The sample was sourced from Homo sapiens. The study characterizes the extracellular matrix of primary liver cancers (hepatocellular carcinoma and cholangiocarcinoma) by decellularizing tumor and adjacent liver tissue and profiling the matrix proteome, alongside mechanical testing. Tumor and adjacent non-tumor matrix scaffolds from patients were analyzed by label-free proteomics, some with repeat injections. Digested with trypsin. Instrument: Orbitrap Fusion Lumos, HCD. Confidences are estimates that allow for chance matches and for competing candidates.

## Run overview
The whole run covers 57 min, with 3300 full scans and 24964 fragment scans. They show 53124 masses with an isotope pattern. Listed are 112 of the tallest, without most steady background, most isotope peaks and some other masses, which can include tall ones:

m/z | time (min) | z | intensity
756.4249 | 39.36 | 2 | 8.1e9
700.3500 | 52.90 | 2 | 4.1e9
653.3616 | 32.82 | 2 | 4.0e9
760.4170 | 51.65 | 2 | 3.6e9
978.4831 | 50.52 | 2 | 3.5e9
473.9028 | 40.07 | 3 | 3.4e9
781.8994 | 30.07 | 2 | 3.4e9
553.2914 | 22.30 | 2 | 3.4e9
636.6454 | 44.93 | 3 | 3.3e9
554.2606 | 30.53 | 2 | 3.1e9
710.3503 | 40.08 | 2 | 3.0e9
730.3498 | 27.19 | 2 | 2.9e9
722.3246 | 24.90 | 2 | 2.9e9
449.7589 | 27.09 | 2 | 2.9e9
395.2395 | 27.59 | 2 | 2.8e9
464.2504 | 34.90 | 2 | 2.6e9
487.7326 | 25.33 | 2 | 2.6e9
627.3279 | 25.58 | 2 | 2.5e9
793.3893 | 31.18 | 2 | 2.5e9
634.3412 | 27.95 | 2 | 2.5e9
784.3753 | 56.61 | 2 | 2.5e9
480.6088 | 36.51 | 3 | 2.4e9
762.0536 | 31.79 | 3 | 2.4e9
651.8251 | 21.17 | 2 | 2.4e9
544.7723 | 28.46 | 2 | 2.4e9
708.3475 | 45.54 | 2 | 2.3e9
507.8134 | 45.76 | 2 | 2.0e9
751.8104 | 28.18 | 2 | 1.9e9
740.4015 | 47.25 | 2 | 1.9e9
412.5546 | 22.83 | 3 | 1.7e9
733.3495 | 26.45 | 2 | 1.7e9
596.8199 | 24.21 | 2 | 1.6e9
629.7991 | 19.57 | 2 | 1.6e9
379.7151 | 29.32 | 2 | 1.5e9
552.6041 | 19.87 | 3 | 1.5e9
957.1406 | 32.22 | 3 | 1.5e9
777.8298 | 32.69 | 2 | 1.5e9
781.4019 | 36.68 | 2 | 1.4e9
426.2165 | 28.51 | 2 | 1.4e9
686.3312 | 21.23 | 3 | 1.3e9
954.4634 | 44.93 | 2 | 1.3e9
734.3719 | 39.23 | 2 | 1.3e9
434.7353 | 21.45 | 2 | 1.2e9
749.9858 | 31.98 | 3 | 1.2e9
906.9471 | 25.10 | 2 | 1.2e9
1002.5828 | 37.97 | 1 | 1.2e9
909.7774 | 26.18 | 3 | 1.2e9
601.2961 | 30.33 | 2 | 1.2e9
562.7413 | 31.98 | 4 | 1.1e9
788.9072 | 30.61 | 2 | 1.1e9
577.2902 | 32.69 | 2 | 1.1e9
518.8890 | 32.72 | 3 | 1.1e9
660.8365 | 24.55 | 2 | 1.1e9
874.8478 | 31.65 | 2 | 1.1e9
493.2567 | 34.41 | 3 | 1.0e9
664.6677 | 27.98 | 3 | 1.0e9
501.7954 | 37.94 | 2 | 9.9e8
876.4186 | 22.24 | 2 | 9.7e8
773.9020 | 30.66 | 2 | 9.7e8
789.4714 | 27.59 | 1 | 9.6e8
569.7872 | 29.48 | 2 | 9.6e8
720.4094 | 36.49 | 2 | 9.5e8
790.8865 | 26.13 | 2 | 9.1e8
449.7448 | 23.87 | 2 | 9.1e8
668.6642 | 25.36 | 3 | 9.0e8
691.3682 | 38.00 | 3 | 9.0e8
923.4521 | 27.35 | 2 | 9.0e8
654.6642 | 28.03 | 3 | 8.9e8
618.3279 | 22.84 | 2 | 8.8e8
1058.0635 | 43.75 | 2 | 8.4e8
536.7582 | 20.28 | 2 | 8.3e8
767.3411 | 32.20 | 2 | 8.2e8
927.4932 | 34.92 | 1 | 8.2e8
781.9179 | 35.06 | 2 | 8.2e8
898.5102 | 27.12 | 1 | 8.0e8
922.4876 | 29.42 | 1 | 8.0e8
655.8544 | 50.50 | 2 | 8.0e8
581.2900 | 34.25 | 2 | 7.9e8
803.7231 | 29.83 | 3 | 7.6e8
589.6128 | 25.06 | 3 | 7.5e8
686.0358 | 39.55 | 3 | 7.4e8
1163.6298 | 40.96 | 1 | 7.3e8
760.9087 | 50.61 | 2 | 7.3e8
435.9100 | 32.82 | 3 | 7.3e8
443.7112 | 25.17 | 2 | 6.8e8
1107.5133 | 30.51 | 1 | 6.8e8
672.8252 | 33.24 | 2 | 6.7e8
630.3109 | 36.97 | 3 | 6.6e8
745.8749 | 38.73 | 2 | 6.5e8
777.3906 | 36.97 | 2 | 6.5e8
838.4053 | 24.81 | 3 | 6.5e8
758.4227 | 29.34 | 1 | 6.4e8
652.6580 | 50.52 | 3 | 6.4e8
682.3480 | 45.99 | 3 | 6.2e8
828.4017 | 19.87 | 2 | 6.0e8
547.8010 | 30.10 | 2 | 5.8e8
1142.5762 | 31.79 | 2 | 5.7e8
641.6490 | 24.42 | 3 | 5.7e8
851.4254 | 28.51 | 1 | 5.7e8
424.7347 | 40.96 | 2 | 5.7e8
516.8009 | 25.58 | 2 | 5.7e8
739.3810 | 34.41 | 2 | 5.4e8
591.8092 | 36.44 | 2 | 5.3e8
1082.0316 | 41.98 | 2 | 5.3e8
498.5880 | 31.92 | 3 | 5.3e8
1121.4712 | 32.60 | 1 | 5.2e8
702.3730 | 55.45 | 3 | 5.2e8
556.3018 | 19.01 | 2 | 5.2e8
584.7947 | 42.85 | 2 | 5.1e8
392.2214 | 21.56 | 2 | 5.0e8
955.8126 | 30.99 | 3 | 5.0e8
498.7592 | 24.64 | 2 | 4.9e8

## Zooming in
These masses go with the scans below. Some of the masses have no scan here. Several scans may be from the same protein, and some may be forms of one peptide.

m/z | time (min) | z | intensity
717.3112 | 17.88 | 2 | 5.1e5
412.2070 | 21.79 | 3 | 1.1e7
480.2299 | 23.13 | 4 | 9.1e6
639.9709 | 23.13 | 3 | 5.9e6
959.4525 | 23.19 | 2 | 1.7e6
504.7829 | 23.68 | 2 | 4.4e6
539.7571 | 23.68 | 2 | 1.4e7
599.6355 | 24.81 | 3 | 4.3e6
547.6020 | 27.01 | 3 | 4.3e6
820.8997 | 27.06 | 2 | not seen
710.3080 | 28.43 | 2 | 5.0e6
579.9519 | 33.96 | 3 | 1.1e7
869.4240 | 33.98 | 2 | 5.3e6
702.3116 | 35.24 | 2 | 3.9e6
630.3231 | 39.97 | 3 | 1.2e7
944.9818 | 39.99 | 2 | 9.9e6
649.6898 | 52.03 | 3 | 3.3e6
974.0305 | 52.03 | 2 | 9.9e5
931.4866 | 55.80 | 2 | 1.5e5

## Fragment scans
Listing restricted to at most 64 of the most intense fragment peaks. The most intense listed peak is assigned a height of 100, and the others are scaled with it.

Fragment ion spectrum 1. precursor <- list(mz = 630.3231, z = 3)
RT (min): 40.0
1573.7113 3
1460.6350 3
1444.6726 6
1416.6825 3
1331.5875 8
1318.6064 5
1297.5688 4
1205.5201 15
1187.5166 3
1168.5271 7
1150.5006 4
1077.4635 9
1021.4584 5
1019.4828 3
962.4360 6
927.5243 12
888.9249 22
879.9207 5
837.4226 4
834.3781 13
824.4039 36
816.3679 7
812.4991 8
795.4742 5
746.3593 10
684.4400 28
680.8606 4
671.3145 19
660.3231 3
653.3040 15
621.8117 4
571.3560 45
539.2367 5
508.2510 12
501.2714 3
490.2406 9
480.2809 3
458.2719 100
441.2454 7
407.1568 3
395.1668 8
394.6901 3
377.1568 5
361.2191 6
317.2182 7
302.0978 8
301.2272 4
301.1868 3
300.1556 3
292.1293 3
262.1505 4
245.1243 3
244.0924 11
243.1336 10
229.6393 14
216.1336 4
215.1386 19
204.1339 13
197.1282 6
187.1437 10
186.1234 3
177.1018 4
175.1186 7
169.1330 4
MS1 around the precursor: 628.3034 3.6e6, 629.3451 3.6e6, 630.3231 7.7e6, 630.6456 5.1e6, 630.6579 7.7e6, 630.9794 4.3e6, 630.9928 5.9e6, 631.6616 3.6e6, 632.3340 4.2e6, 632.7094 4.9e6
Top candidate: EQHLYYQDQLLPVSR, 99%
Source protein: Tryptase beta-2 (TPSB2, P20231) (or a close relative)
Fragment annotation: int(PV-CO) 169.1330; y1 175.1186; int(PV) 197.1282; y4^2 229.6393; int(QD) 244.0924; y2-NH3 245.1243; y2 262.1505; int(YQ) 292.1293; y3 361.2191; b3-H2O 377.1568; b3 395.1668; int(YQD) 407.1568; y4-NH3 441.2454; y4 458.2719; b4-H2O 490.2406; b4 508.2510; b8^2 539.2367; y5 571.3560; b5-H2O 653.3040; b5 671.3145; y6 684.4400; y7-NH3 795.4742; y7 812.4991; b6-H2O 816.3679; b6 834.3781; y8 927.5243; b7 962.4360; b8 1077.4635; b9-H2O 1187.5166; b9 1205.5201; b10 1318.6064

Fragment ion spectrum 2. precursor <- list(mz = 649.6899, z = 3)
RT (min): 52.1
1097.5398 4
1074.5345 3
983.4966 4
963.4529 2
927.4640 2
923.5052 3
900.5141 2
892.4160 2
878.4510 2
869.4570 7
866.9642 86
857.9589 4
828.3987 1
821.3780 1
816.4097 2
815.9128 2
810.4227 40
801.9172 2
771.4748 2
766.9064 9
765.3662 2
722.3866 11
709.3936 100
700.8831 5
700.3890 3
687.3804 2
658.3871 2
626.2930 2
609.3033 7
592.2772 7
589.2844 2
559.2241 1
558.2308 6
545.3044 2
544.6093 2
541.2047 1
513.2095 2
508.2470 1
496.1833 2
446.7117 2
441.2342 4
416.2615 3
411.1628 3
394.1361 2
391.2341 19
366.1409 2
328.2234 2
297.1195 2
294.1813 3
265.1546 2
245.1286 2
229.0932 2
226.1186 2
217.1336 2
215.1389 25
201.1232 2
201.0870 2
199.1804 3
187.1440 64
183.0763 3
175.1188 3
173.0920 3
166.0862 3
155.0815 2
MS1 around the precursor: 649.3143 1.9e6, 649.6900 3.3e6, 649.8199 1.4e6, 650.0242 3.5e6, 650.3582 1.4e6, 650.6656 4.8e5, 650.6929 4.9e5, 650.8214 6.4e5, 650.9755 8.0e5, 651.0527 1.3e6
Top candidate: TLLSDPTYRELIEQLR, 99%
Source protein: Stress-induced-phosphoprotein 1 (STIP1, P31948)
Fragment annotation: y1 175.1188; a2 187.1440; int(LS) 201.1232; b2 215.1389; b3 328.2234; y3 416.2615; y4 545.3044; y5 658.3871; y11-H2O^2 700.3890; y11-NH3^2 700.8831; y11^2 709.3936; y12^2 766.9064; y6 771.4748; y13-NH3^2 801.9172; y13^2 810.4227; y14-H2O^2 857.9589; y14^2 866.9642; y7 900.5141; y15^2 923.5052

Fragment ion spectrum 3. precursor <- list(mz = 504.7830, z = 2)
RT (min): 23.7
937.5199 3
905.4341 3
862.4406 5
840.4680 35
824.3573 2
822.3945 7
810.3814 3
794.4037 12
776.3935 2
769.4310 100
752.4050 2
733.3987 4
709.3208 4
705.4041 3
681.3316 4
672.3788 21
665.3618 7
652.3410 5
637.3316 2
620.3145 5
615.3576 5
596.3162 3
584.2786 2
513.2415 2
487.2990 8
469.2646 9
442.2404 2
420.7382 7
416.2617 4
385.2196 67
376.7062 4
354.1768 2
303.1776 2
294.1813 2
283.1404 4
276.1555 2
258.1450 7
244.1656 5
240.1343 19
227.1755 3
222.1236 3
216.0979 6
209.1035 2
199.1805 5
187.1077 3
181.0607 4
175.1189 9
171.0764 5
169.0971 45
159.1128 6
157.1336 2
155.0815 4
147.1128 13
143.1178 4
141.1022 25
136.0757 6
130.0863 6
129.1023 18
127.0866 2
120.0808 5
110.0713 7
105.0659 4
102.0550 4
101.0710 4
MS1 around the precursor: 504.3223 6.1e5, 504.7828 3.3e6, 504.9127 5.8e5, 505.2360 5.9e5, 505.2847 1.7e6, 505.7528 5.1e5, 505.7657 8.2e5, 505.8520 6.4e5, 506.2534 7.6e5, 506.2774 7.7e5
Top candidate: APAPGQALQR, 99%
Source protein: Tryptase beta-2 (TPSB2, P20231) (or a close relative)
Fragment annotation: imm. Q 101.0710; int(PG-CO) 127.0866; a2 141.1022; int(PG) 155.0815; b2 169.0971; y1 175.1189; b3-H2O 222.1236; b3 240.1343; int(PGQ) 283.1404; y2 303.1776; int(APGQ) 354.1768; y7-NH3^2 376.7062; y7^2 385.2196; y3 416.2617; y8^2 420.7382; y9^2 469.2646; y4 487.2990; y5 615.3576; y6 672.3788; y7-NH3 752.4050; y7 769.4310; y8 840.4680; y9 937.5199

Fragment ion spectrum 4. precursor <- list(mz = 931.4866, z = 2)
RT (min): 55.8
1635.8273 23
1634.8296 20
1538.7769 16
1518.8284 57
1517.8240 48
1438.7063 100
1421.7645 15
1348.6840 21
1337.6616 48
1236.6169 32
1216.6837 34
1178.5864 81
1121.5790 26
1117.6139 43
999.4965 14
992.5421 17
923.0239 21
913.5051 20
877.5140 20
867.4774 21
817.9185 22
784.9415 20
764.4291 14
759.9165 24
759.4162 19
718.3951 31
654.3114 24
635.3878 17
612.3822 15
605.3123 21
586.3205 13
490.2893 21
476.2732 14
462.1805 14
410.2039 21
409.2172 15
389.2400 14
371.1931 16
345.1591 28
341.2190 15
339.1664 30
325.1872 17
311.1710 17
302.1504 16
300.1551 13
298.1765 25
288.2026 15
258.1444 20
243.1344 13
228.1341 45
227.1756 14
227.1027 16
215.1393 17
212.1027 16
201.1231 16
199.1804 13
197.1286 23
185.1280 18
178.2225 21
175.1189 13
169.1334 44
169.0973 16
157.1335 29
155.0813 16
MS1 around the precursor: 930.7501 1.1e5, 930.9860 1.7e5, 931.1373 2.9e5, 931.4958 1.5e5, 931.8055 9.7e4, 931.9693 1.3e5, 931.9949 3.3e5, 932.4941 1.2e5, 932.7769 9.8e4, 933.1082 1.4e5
Top candidate: AIC(cam)PGFVNTAILESIEK, 95%
Source protein: 15-hydroxyprostaglandin dehydrogenase [NAD(+)] (HPGD, P15428)
Fragment annotation: a2 157.1335; b2 185.1280; y2-H2O 258.1444; int(PGF) 302.1504; b3 345.1591; y3 389.2400; int(C(cam)PGF) 462.1805; y4 476.2732; y5 605.3123; y6 718.3951; y14^2 759.4162; y14^2 M+1 759.9165; y10 1117.6139; y11 1216.6837; y14 1517.8240; y14 M+1 1518.8284
Further peaks fit a co-eluting peptide: LNPVTTDEDLEIIFSR (2+), giving y1 175.1189; b2 228.1341; b3 325.1872; y3 409.2172; y5 635.3878; y6 764.4291; y7 877.5140; y8 992.5421; y9 1121.5790; y10 1236.6169; y11 1337.6616; y12 1438.7063; y14 1634.8296

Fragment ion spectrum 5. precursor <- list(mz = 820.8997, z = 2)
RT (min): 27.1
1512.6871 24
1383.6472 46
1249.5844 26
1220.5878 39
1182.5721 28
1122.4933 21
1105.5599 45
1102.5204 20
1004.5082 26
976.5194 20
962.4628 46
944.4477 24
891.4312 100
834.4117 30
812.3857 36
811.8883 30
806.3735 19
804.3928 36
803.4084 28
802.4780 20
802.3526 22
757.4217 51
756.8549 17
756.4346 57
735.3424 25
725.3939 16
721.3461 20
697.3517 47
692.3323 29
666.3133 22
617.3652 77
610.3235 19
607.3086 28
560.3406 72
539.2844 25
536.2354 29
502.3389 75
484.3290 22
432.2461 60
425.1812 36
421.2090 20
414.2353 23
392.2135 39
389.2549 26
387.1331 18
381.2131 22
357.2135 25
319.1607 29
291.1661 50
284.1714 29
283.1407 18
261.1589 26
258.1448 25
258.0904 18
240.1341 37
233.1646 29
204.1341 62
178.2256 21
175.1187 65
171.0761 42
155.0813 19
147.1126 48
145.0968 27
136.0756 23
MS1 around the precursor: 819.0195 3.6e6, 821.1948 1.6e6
Top candidate: KEYDTLGHSAFTSGK, 99%
Source protein: DnaJ homolog subfamily B member 9 (DNAJB9, Q9UBS3)
Fragment annotation: imm. Y 136.0756; y1 147.1126; y2 204.1341; b2-H2O 240.1341; b2 258.1448; y3 291.1661; y4 392.2135; b3 421.2090; b4 536.2354; y5 539.2844; y6 610.3235; y13^2 692.3323; y7 697.3517; y14^2 756.8549; parent-H2O^2 811.8883; parent-NH3^2 812.3857; y8 834.4117; y9 891.4312; b8 944.4477; y10 1004.5082; b10 1102.5204; y11 1105.5599; y12 1220.5878; b11 1249.5844; y13 1383.6472; y14 1512.6871

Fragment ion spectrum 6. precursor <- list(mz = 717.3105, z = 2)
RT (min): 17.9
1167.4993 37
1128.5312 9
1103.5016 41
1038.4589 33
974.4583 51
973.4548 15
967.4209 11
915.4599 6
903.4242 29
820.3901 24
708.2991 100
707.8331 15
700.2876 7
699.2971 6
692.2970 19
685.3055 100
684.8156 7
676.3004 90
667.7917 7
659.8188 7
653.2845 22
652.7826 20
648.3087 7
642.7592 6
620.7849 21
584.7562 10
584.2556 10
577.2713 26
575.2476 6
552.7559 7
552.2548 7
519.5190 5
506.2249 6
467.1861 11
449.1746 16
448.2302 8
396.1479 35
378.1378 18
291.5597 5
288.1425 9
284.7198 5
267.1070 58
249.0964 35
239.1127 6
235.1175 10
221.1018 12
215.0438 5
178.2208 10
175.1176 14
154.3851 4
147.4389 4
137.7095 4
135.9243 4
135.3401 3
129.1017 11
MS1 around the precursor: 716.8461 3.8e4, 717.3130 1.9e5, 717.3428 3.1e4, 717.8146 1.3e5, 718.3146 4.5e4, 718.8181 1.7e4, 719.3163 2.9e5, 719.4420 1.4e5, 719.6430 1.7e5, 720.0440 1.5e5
Top candidate: EHEAM(ox)KDELC(cam)R, 99%
Source protein: Microfibrillar-associated protein 5 (MFAP5, Q13361)
Fragment annotation: y1 175.1176; a2 239.1127; b2-H2O 249.0964; b2 267.1070; b3-H2O 378.1378; b3 396.1479; y3 448.2302; b4-H2O 449.1746; b4 467.1861; y9-CH4SO^2 552.2548; y9-CH4SO^2 M+1 552.7559; y9-H2O^2 575.2476; y4 577.2713; y9^2 584.2556; y9^2 M+1 584.7562; y10-CH4SO^2 620.7849; y10^2 652.7826; y10^2 M+1 653.2845; parent-CH4SO^2 685.3055; y5 692.2970; parent-H2O^2 708.2991; y6 820.3901; y7-CH4SO 903.4242; y7 967.4209; y8-CH4SO 974.4583; y8 1038.4589; y9-CH4SO 1103.5016; y9 1167.4993

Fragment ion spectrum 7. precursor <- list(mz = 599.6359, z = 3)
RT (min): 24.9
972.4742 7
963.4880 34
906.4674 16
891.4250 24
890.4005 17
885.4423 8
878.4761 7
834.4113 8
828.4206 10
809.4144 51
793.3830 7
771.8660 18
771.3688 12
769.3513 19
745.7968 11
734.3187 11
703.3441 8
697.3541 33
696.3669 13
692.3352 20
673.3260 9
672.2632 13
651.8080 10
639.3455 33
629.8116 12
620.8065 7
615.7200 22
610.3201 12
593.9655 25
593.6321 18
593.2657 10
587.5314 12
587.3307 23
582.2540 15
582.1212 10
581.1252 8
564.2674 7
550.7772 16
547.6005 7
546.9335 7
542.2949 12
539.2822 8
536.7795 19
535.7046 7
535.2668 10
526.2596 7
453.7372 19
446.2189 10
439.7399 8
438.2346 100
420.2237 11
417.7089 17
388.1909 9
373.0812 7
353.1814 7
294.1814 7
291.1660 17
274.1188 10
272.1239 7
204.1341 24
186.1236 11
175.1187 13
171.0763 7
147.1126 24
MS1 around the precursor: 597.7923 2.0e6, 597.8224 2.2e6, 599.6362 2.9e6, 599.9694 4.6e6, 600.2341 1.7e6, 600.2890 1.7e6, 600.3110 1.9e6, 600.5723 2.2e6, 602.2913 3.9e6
Compared with scan 5, this peptide measures about 156.10 Da heavier. Recurring here: that scan's y1, y2, y3, y5, y6, y7, y8 and y9. Shifted by that mass: that scan's b4 to 692.3352 (b5 here).
Top candidate: RKEYDTLGHSAFTSGK, 99%
Source protein: DnaJ homolog subfamily B member 9 (DNAJB9, Q9UBS3)
Fragment annotation: y1 147.1126; y2-H2O 186.1236; y2 204.1341; y3 291.1660; b6-H2O^2 388.1909; y8^2 417.7089; y9^2 446.2189; b7^2 453.7372; y5 539.2822; y15^3 547.6005; b9^2 550.7772; parent-H2O^3 593.6321; parent-NH3^3 593.9655; y6 610.3201; b11-H2O^2 620.8065; b11^2 629.8116; b5 692.3352; y7 697.3541; b12^2 703.3441; b6 793.3830; y8 834.4113; a7 878.4761; y9 891.4250; b7 906.4674; b8 963.4880

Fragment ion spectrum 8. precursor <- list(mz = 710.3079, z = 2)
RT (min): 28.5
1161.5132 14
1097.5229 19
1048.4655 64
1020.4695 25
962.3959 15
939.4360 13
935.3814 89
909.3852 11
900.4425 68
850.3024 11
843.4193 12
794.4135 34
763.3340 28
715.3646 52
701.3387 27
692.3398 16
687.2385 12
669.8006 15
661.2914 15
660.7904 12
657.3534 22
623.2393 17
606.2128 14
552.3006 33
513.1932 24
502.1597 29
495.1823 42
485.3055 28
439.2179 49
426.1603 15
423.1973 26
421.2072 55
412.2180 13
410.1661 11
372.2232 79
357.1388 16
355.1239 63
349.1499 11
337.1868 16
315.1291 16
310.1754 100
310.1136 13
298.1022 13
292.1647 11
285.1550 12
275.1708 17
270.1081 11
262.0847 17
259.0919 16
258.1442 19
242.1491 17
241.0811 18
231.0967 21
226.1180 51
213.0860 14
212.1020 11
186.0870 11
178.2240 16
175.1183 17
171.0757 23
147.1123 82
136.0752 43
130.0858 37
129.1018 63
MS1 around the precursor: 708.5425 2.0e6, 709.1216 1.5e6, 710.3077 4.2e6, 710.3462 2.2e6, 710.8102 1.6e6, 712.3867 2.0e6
Top candidate: EENM(ox)GQYIEYK, 99%
Source protein: 15-hydroxyprostaglandin dehydrogenase [NAD(+)] (HPGD, P15428)
Fragment annotation: y1-H2O 129.1018; y1-NH3 130.0858; imm. Y 136.0752; y1 147.1123; int(GQ) 186.0870; a2 231.0967; b2-H2O 241.0811; b2 259.0919; int(NM(ox)) 262.0847; y2-H2O 292.1647; y2 310.1754; int(GQY) 349.1499; b3-H2O 355.1239; y3-H2O 421.2072; y3 439.2179; b4-H2O 502.1597; b5-CH4SO 513.1932; y4 552.3006; b6-H2O 687.2385; y5 715.3646; y6 843.4193; b7-H2O 850.3024; y7 900.4425; y9-CH4SO 1097.5229; y9 1161.5132

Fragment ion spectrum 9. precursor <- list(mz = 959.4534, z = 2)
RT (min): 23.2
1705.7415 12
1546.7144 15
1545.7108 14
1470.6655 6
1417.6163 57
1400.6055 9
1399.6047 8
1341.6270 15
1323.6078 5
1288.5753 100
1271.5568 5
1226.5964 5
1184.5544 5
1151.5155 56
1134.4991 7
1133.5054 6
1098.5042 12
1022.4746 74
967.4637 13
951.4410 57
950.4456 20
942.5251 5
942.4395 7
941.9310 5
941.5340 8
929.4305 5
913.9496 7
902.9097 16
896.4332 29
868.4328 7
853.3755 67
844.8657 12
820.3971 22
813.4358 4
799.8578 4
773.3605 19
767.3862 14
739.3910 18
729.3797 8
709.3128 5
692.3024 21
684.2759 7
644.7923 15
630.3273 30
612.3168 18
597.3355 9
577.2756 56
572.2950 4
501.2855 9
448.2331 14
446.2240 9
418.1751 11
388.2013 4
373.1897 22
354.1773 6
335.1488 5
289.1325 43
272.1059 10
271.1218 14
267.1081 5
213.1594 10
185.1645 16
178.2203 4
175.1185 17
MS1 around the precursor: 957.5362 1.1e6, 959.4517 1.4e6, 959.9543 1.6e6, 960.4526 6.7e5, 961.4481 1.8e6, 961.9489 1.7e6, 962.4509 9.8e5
Against scan 6, this peptide measures about 484.29 Da heavier. Recurring here: that scan's y1, y3, y4, y5 and y6.
Top candidate: LVC(cam)KEHEAMKDELC(cam)R, 99%
Source protein: Microfibrillar-associated protein 5 (MFAP5, Q13361)
Fragment annotation: y1 175.1185; a2 185.1645; b2 213.1594; int(EH) 267.1081; int(C(cam)K) 289.1325; y2 335.1488; b3 373.1897; int(VC(cam)K) 388.2013; int(C(cam)KE) 418.1751; y3 448.2331; b4 501.2855; y4 577.2756; b5-H2O 612.3168; b5 630.3273; y10^2 644.7923; y5 692.3024; y11^2 709.3128; a6 739.3910; b6 767.3862; y12^2 773.3605; y6 820.3971; y13-NH3^2 844.8657; y13^2 853.3755; a7 868.4328; b7 896.4332; y14^2 902.9097; parent-H2O^2 950.4456; y7 951.4410; b8 967.4637; y8 1022.4746; b9 1098.5042; y9-H2O 1133.5054; y9-NH3 1134.4991; y9 1151.5155; b10 1226.5964; y10-NH3 1271.5568; y10 1288.5753; b11-H2O 1323.6078; b11 1341.6270; y11-H2O 1399.6047; y11-H2O M+1 1400.6055; y11 1417.6163; b12 1470.6655; y12 1545.7108; y12 M+1 1546.7144; y13 1705.7415

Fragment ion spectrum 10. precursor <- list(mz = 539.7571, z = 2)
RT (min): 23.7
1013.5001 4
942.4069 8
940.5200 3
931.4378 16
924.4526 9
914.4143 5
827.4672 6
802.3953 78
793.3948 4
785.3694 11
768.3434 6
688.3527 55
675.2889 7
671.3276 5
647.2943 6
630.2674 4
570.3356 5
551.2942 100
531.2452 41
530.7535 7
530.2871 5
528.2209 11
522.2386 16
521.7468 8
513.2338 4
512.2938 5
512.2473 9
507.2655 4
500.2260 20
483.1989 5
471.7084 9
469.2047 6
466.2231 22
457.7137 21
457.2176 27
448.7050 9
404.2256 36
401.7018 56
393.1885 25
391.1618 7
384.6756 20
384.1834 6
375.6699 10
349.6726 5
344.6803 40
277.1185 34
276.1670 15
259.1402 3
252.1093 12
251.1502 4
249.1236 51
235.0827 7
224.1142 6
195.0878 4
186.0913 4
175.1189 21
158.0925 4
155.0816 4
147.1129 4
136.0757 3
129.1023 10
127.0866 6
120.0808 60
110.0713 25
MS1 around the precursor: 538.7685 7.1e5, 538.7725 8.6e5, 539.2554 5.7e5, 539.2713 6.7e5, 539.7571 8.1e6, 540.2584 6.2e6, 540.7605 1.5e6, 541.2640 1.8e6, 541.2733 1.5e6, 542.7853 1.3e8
Top candidate: FENHFQTR, 99%
Source protein: DnaJ homolog subfamily B member 9 (DNAJB9, Q9UBS3)
Fragment annotation: imm. H 110.0713; imm. F 120.0808; y1-NH3 158.0925; y1 175.1189; int(NH-CO) 224.1142; a2 249.1236; int(NH) 252.1093; y2-NH3 259.1402; y2 276.1670; b2 277.1185; y5^2 344.6803; b3 391.1618; y6-NH3^2 393.1885; y6^2 401.7018; y3 404.2256; y7-H2O^2 457.2176; y7-NH3^2 457.7137; y7^2 466.2231; a4 500.2260; b4 528.2209; parent-H2O^2 530.7535; parent-NH3^2 531.2452; y4 551.2942; a5 647.2943; y5-NH3 671.3276; b5 675.2889; y5 688.3527; y6-NH3 785.3694; y6 802.3953; y7-NH3 914.4143; y7 931.4378

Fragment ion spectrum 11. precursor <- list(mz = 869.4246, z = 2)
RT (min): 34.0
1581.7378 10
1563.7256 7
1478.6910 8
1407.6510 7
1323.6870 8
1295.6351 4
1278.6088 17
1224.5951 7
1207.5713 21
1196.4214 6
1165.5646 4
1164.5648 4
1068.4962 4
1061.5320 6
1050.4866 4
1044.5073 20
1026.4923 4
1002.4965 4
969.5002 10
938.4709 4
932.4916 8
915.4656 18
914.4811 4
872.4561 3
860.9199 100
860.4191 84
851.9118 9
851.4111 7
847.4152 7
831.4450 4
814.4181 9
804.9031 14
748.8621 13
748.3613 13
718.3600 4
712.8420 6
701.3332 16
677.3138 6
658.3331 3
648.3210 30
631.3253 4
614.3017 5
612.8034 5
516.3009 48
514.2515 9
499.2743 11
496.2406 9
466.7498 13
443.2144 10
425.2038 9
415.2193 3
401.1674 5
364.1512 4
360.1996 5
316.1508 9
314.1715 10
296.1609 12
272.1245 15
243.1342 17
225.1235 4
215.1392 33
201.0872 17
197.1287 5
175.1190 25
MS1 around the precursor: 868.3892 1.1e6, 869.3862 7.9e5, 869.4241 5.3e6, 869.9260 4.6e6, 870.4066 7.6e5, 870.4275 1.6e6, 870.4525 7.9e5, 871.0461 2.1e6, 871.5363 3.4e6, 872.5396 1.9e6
Top candidate: EIAEAYETLSDANRR, 99%
Source protein: DnaJ homolog subfamily B member 9 (DNAJB9, Q9UBS3)
Fragment annotation: y1 175.1190; int(AE) 201.0872; a2 215.1392; b2-H2O 225.1235; b2 243.1342; int(AEA) 272.1245; b3-H2O 296.1609; b3 314.1715; int(LSD) 316.1508; int(EAY) 364.1512; a4 415.2193; b4-H2O 425.2038; b4 443.2144; y8^2 466.7498; b5-H2O 496.2406; y4-NH3 499.2743; b5 514.2515; y4 516.3009; y10^2 612.8034; y5-NH3 614.3017; y5 631.3253; y11^2 648.3210; b6 677.3138; y6-NH3 701.3332; y12^2 712.8420; y6 718.3600; y13^2 748.3613; y13^2 M+1 748.8621; y14^2 804.9031; y7-NH3 814.4181; y7 831.4450; parent-H2O^2 860.4191; parent-H2O^2 M+1 860.9199; y8-H2O 914.4811; y8-NH3 915.4656; y8 932.4916; y9-NH3 1044.5073; y9 1061.5320; y10-NH3 1207.5713; y10 1224.5951; y11-NH3 1278.6088; y11 1295.6351; y13-NH3 1478.6910; b14 1563.7256

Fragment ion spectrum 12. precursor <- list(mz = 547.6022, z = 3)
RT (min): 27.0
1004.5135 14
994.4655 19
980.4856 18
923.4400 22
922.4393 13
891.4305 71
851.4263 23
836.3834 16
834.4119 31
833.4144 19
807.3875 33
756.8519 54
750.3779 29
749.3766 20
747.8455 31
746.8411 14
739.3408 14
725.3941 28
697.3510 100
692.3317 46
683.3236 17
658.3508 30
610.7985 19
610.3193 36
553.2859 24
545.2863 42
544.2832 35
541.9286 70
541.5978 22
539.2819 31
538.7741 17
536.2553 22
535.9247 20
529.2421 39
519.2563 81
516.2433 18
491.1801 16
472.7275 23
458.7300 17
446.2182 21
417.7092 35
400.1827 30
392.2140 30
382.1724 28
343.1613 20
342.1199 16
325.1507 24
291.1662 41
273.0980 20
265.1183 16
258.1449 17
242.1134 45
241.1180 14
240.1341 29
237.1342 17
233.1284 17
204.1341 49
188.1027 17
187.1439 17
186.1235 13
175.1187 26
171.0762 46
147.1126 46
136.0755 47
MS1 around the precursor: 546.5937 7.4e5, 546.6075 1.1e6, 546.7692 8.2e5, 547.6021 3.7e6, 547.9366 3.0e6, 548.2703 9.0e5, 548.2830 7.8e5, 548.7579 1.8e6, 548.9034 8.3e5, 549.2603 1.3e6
Same neutral mass as scan 5, in a different charge state and at about the same time. Shared peaks include scan 5's y5, y6, y7, y8, y9, y10, y13^2 and y14^2.
Top candidate: KEYDTLGHSAFTSGK, 99%
Source protein: DnaJ homolog subfamily B member 9 (DNAJB9, Q9UBS3)
Fragment annotation: imm. Y 136.0755; y1 147.1126; y2-H2O 186.1235; y2 204.1341; b2-H2O 240.1341; b2-NH3 241.1180; b2 258.1449; y3 291.1662; y4 392.2140; y8^2 417.7092; y9^2 446.2182; b8^2 472.7275; b9^2 516.2433; y5 539.2819; parent-H2O^3 541.5978; parent-NH3^3 541.9286; y11-H2O^2 544.2832; y11^2 553.2859; y6 610.3193; y12^2 610.7985; y13-H2O^2 683.3236; y13^2 692.3317; y7 697.3510; b14^2 747.8455; y14^2 756.8519; b7 807.3875; y8 834.4119; y9 891.4305; y10 1004.5135

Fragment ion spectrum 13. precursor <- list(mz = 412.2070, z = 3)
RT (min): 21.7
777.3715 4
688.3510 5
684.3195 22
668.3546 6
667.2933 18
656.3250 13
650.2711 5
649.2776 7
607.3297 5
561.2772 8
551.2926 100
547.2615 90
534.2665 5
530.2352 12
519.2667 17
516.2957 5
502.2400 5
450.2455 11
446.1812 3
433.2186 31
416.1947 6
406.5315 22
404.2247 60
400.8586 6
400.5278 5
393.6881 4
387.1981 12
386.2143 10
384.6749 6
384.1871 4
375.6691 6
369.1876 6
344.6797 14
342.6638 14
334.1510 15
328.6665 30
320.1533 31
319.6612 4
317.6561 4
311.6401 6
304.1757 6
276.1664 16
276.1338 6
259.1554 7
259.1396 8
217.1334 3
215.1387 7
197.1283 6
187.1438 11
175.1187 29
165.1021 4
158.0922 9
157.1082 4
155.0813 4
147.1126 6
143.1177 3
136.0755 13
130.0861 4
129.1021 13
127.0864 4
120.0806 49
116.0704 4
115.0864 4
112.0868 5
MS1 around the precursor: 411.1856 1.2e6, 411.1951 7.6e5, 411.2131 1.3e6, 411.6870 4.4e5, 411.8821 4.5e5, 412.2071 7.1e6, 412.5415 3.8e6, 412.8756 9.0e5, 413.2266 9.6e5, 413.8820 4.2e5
Relative to scan 10, the neutral mass is about 156.10 Da heavier. Shared peaks include scan 10's y1, y2, y3, y4, y5 and y5^2. Shifted by that mass: scan 10's b2 to 433.2186 (b3 here), b3 to 547.2615 (b4 here), b4 to 684.3195 (b5 here).
Top candidate: RFENHFQTR, 99%
Source protein: DnaJ homolog subfamily B member 9 (DNAJB9, Q9UBS3)
Fragment annotation: imm. R-NH3 112.0868; imm. F 120.0806; y1-H2O 157.1082; y1-NH3 158.0922; y1 175.1187; y2-NH3 259.1396; int(FQ) 276.1338; y2 276.1664; b2 304.1757; b5-NH3^2 334.1510; b5^2 342.6638; y5^2 344.6797; y3-H2O 386.2143; y3-NH3 387.1981; y3 404.2247; parent-NH3^3 406.5315; b6^2 416.1947; b3 433.2186; a4 519.2667; b4-NH3 530.2352; y4-NH3 534.2665; b4 547.2615; y4 551.2926; a5 656.3250; b5-NH3 667.2933; b5 684.3195; y5 688.3510

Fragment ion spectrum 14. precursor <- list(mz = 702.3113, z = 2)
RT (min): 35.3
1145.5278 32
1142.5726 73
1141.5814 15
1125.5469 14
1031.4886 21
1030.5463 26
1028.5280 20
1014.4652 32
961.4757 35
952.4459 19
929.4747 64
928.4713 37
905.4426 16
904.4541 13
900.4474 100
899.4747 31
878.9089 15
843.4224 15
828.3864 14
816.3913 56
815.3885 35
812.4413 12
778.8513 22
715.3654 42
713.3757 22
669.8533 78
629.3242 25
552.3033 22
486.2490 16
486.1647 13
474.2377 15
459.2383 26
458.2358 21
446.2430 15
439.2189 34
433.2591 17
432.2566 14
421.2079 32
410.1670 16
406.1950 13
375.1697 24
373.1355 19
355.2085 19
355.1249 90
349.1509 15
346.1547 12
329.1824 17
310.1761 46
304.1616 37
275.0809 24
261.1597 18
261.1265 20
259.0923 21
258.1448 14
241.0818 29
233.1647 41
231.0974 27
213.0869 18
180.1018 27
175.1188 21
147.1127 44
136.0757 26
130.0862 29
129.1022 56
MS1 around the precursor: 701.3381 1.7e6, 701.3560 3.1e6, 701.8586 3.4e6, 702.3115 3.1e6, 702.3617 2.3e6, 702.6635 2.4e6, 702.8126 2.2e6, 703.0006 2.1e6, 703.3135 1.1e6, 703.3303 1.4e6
Relative to scan 8, this peptide measures about 15.99 Da lighter. The peaks in common include scan 8's b2, y1, y2, y3, y4, y5, y6 and y7. Shifted by that mass: that scan's y9 to 1145.5278.
Top candidate: EENMGQYIEYK, 99%
Source protein: 15-hydroxyprostaglandin dehydrogenase [NAD(+)] (HPGD, P15428)
Fragment annotation: y1-H2O 129.1022; y1-NH3 130.0862; imm. Y 136.0757; y1 147.1127; a2 231.0974; b2-H2O 241.0818; b2 259.0923; y2 310.1761; int(GQY) 349.1509; b3-H2O 355.1249; b3 373.1355; int(YIE) 406.1950; y3-H2O 421.2079; y3 439.2189; b4-H2O 486.1647; y4 552.3033; y5 715.3654; y6 843.4224; y7 900.4474; y8-NH3 1014.4652; y8 1031.4886; y9 1145.5278

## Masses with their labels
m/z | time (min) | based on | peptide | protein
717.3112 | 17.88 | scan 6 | EHEAM(ox)KDELC(cam)R | MFAP5
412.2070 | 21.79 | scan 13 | RFENHFQTR | DNAJB9
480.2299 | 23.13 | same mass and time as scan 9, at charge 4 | LVC(cam)KEHEAMKDELC(cam)R | MFAP5
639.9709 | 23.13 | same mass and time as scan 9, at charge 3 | LVC(cam)KEHEAMKDELC(cam)R | MFAP5
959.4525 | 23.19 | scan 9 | LVC(cam)KEHEAMKDELC(cam)R | MFAP5
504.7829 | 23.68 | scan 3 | APAPGQALQR | TPSB2 (or a close relative)
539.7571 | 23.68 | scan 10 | FENHFQTR | DNAJB9
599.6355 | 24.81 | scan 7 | RKEYDTLGHSAFTSGK | DNAJB9
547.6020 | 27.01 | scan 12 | KEYDTLGHSAFTSGK | DNAJB9
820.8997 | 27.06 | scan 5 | KEYDTLGHSAFTSGK | DNAJB9
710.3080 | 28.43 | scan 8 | EENM(ox)GQYIEYK | HPGD
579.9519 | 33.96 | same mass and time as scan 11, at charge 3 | EIAEAYETLSDANRR | DNAJB9
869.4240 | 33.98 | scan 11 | EIAEAYETLSDANRR | DNAJB9
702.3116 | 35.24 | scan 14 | EENMGQYIEYK | HPGD
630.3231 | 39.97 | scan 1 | EQHLYYQDQLLPVSR | TPSB2 (or a close relative)
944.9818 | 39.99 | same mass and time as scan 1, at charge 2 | EQHLYYQDQLLPVSR | TPSB2 (or a close relative)
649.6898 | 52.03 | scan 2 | TLLSDPTYRELIEQLR | STIP1
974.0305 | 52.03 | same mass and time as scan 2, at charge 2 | TLLSDPTYRELIEQLR | STIP1
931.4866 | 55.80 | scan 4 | AIC(cam)PGFVNTAILESIEK | HPGD

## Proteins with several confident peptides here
- Scans 1 and 3: 2 peptides of Tryptase beta-2 (TPSB2, P20231). These scans cover residues 19-28 and 92-106 of its 275 residues. Each could also come from a close relative.
- Scans 4, 8 and 14: 2 peptides of 15-hydroxyprostaglandin dehydrogenase [NAD(+)] (HPGD, P15428). These scans cover residues 180-207 of its 266 residues.
- Scans 5, 7, 10, 11, 12 and 13: 5 peptides of DnaJ homolog subfamily B member 9 (DNAJB9, Q9UBS3). These scans cover residues 69-98 and 136-144 of its 223 residues.
- Scans 6 and 9: 2 peptides of Microfibrillar-associated protein 5 (MFAP5, Q13361). These scans cover residues 127-141 of its 173 residues.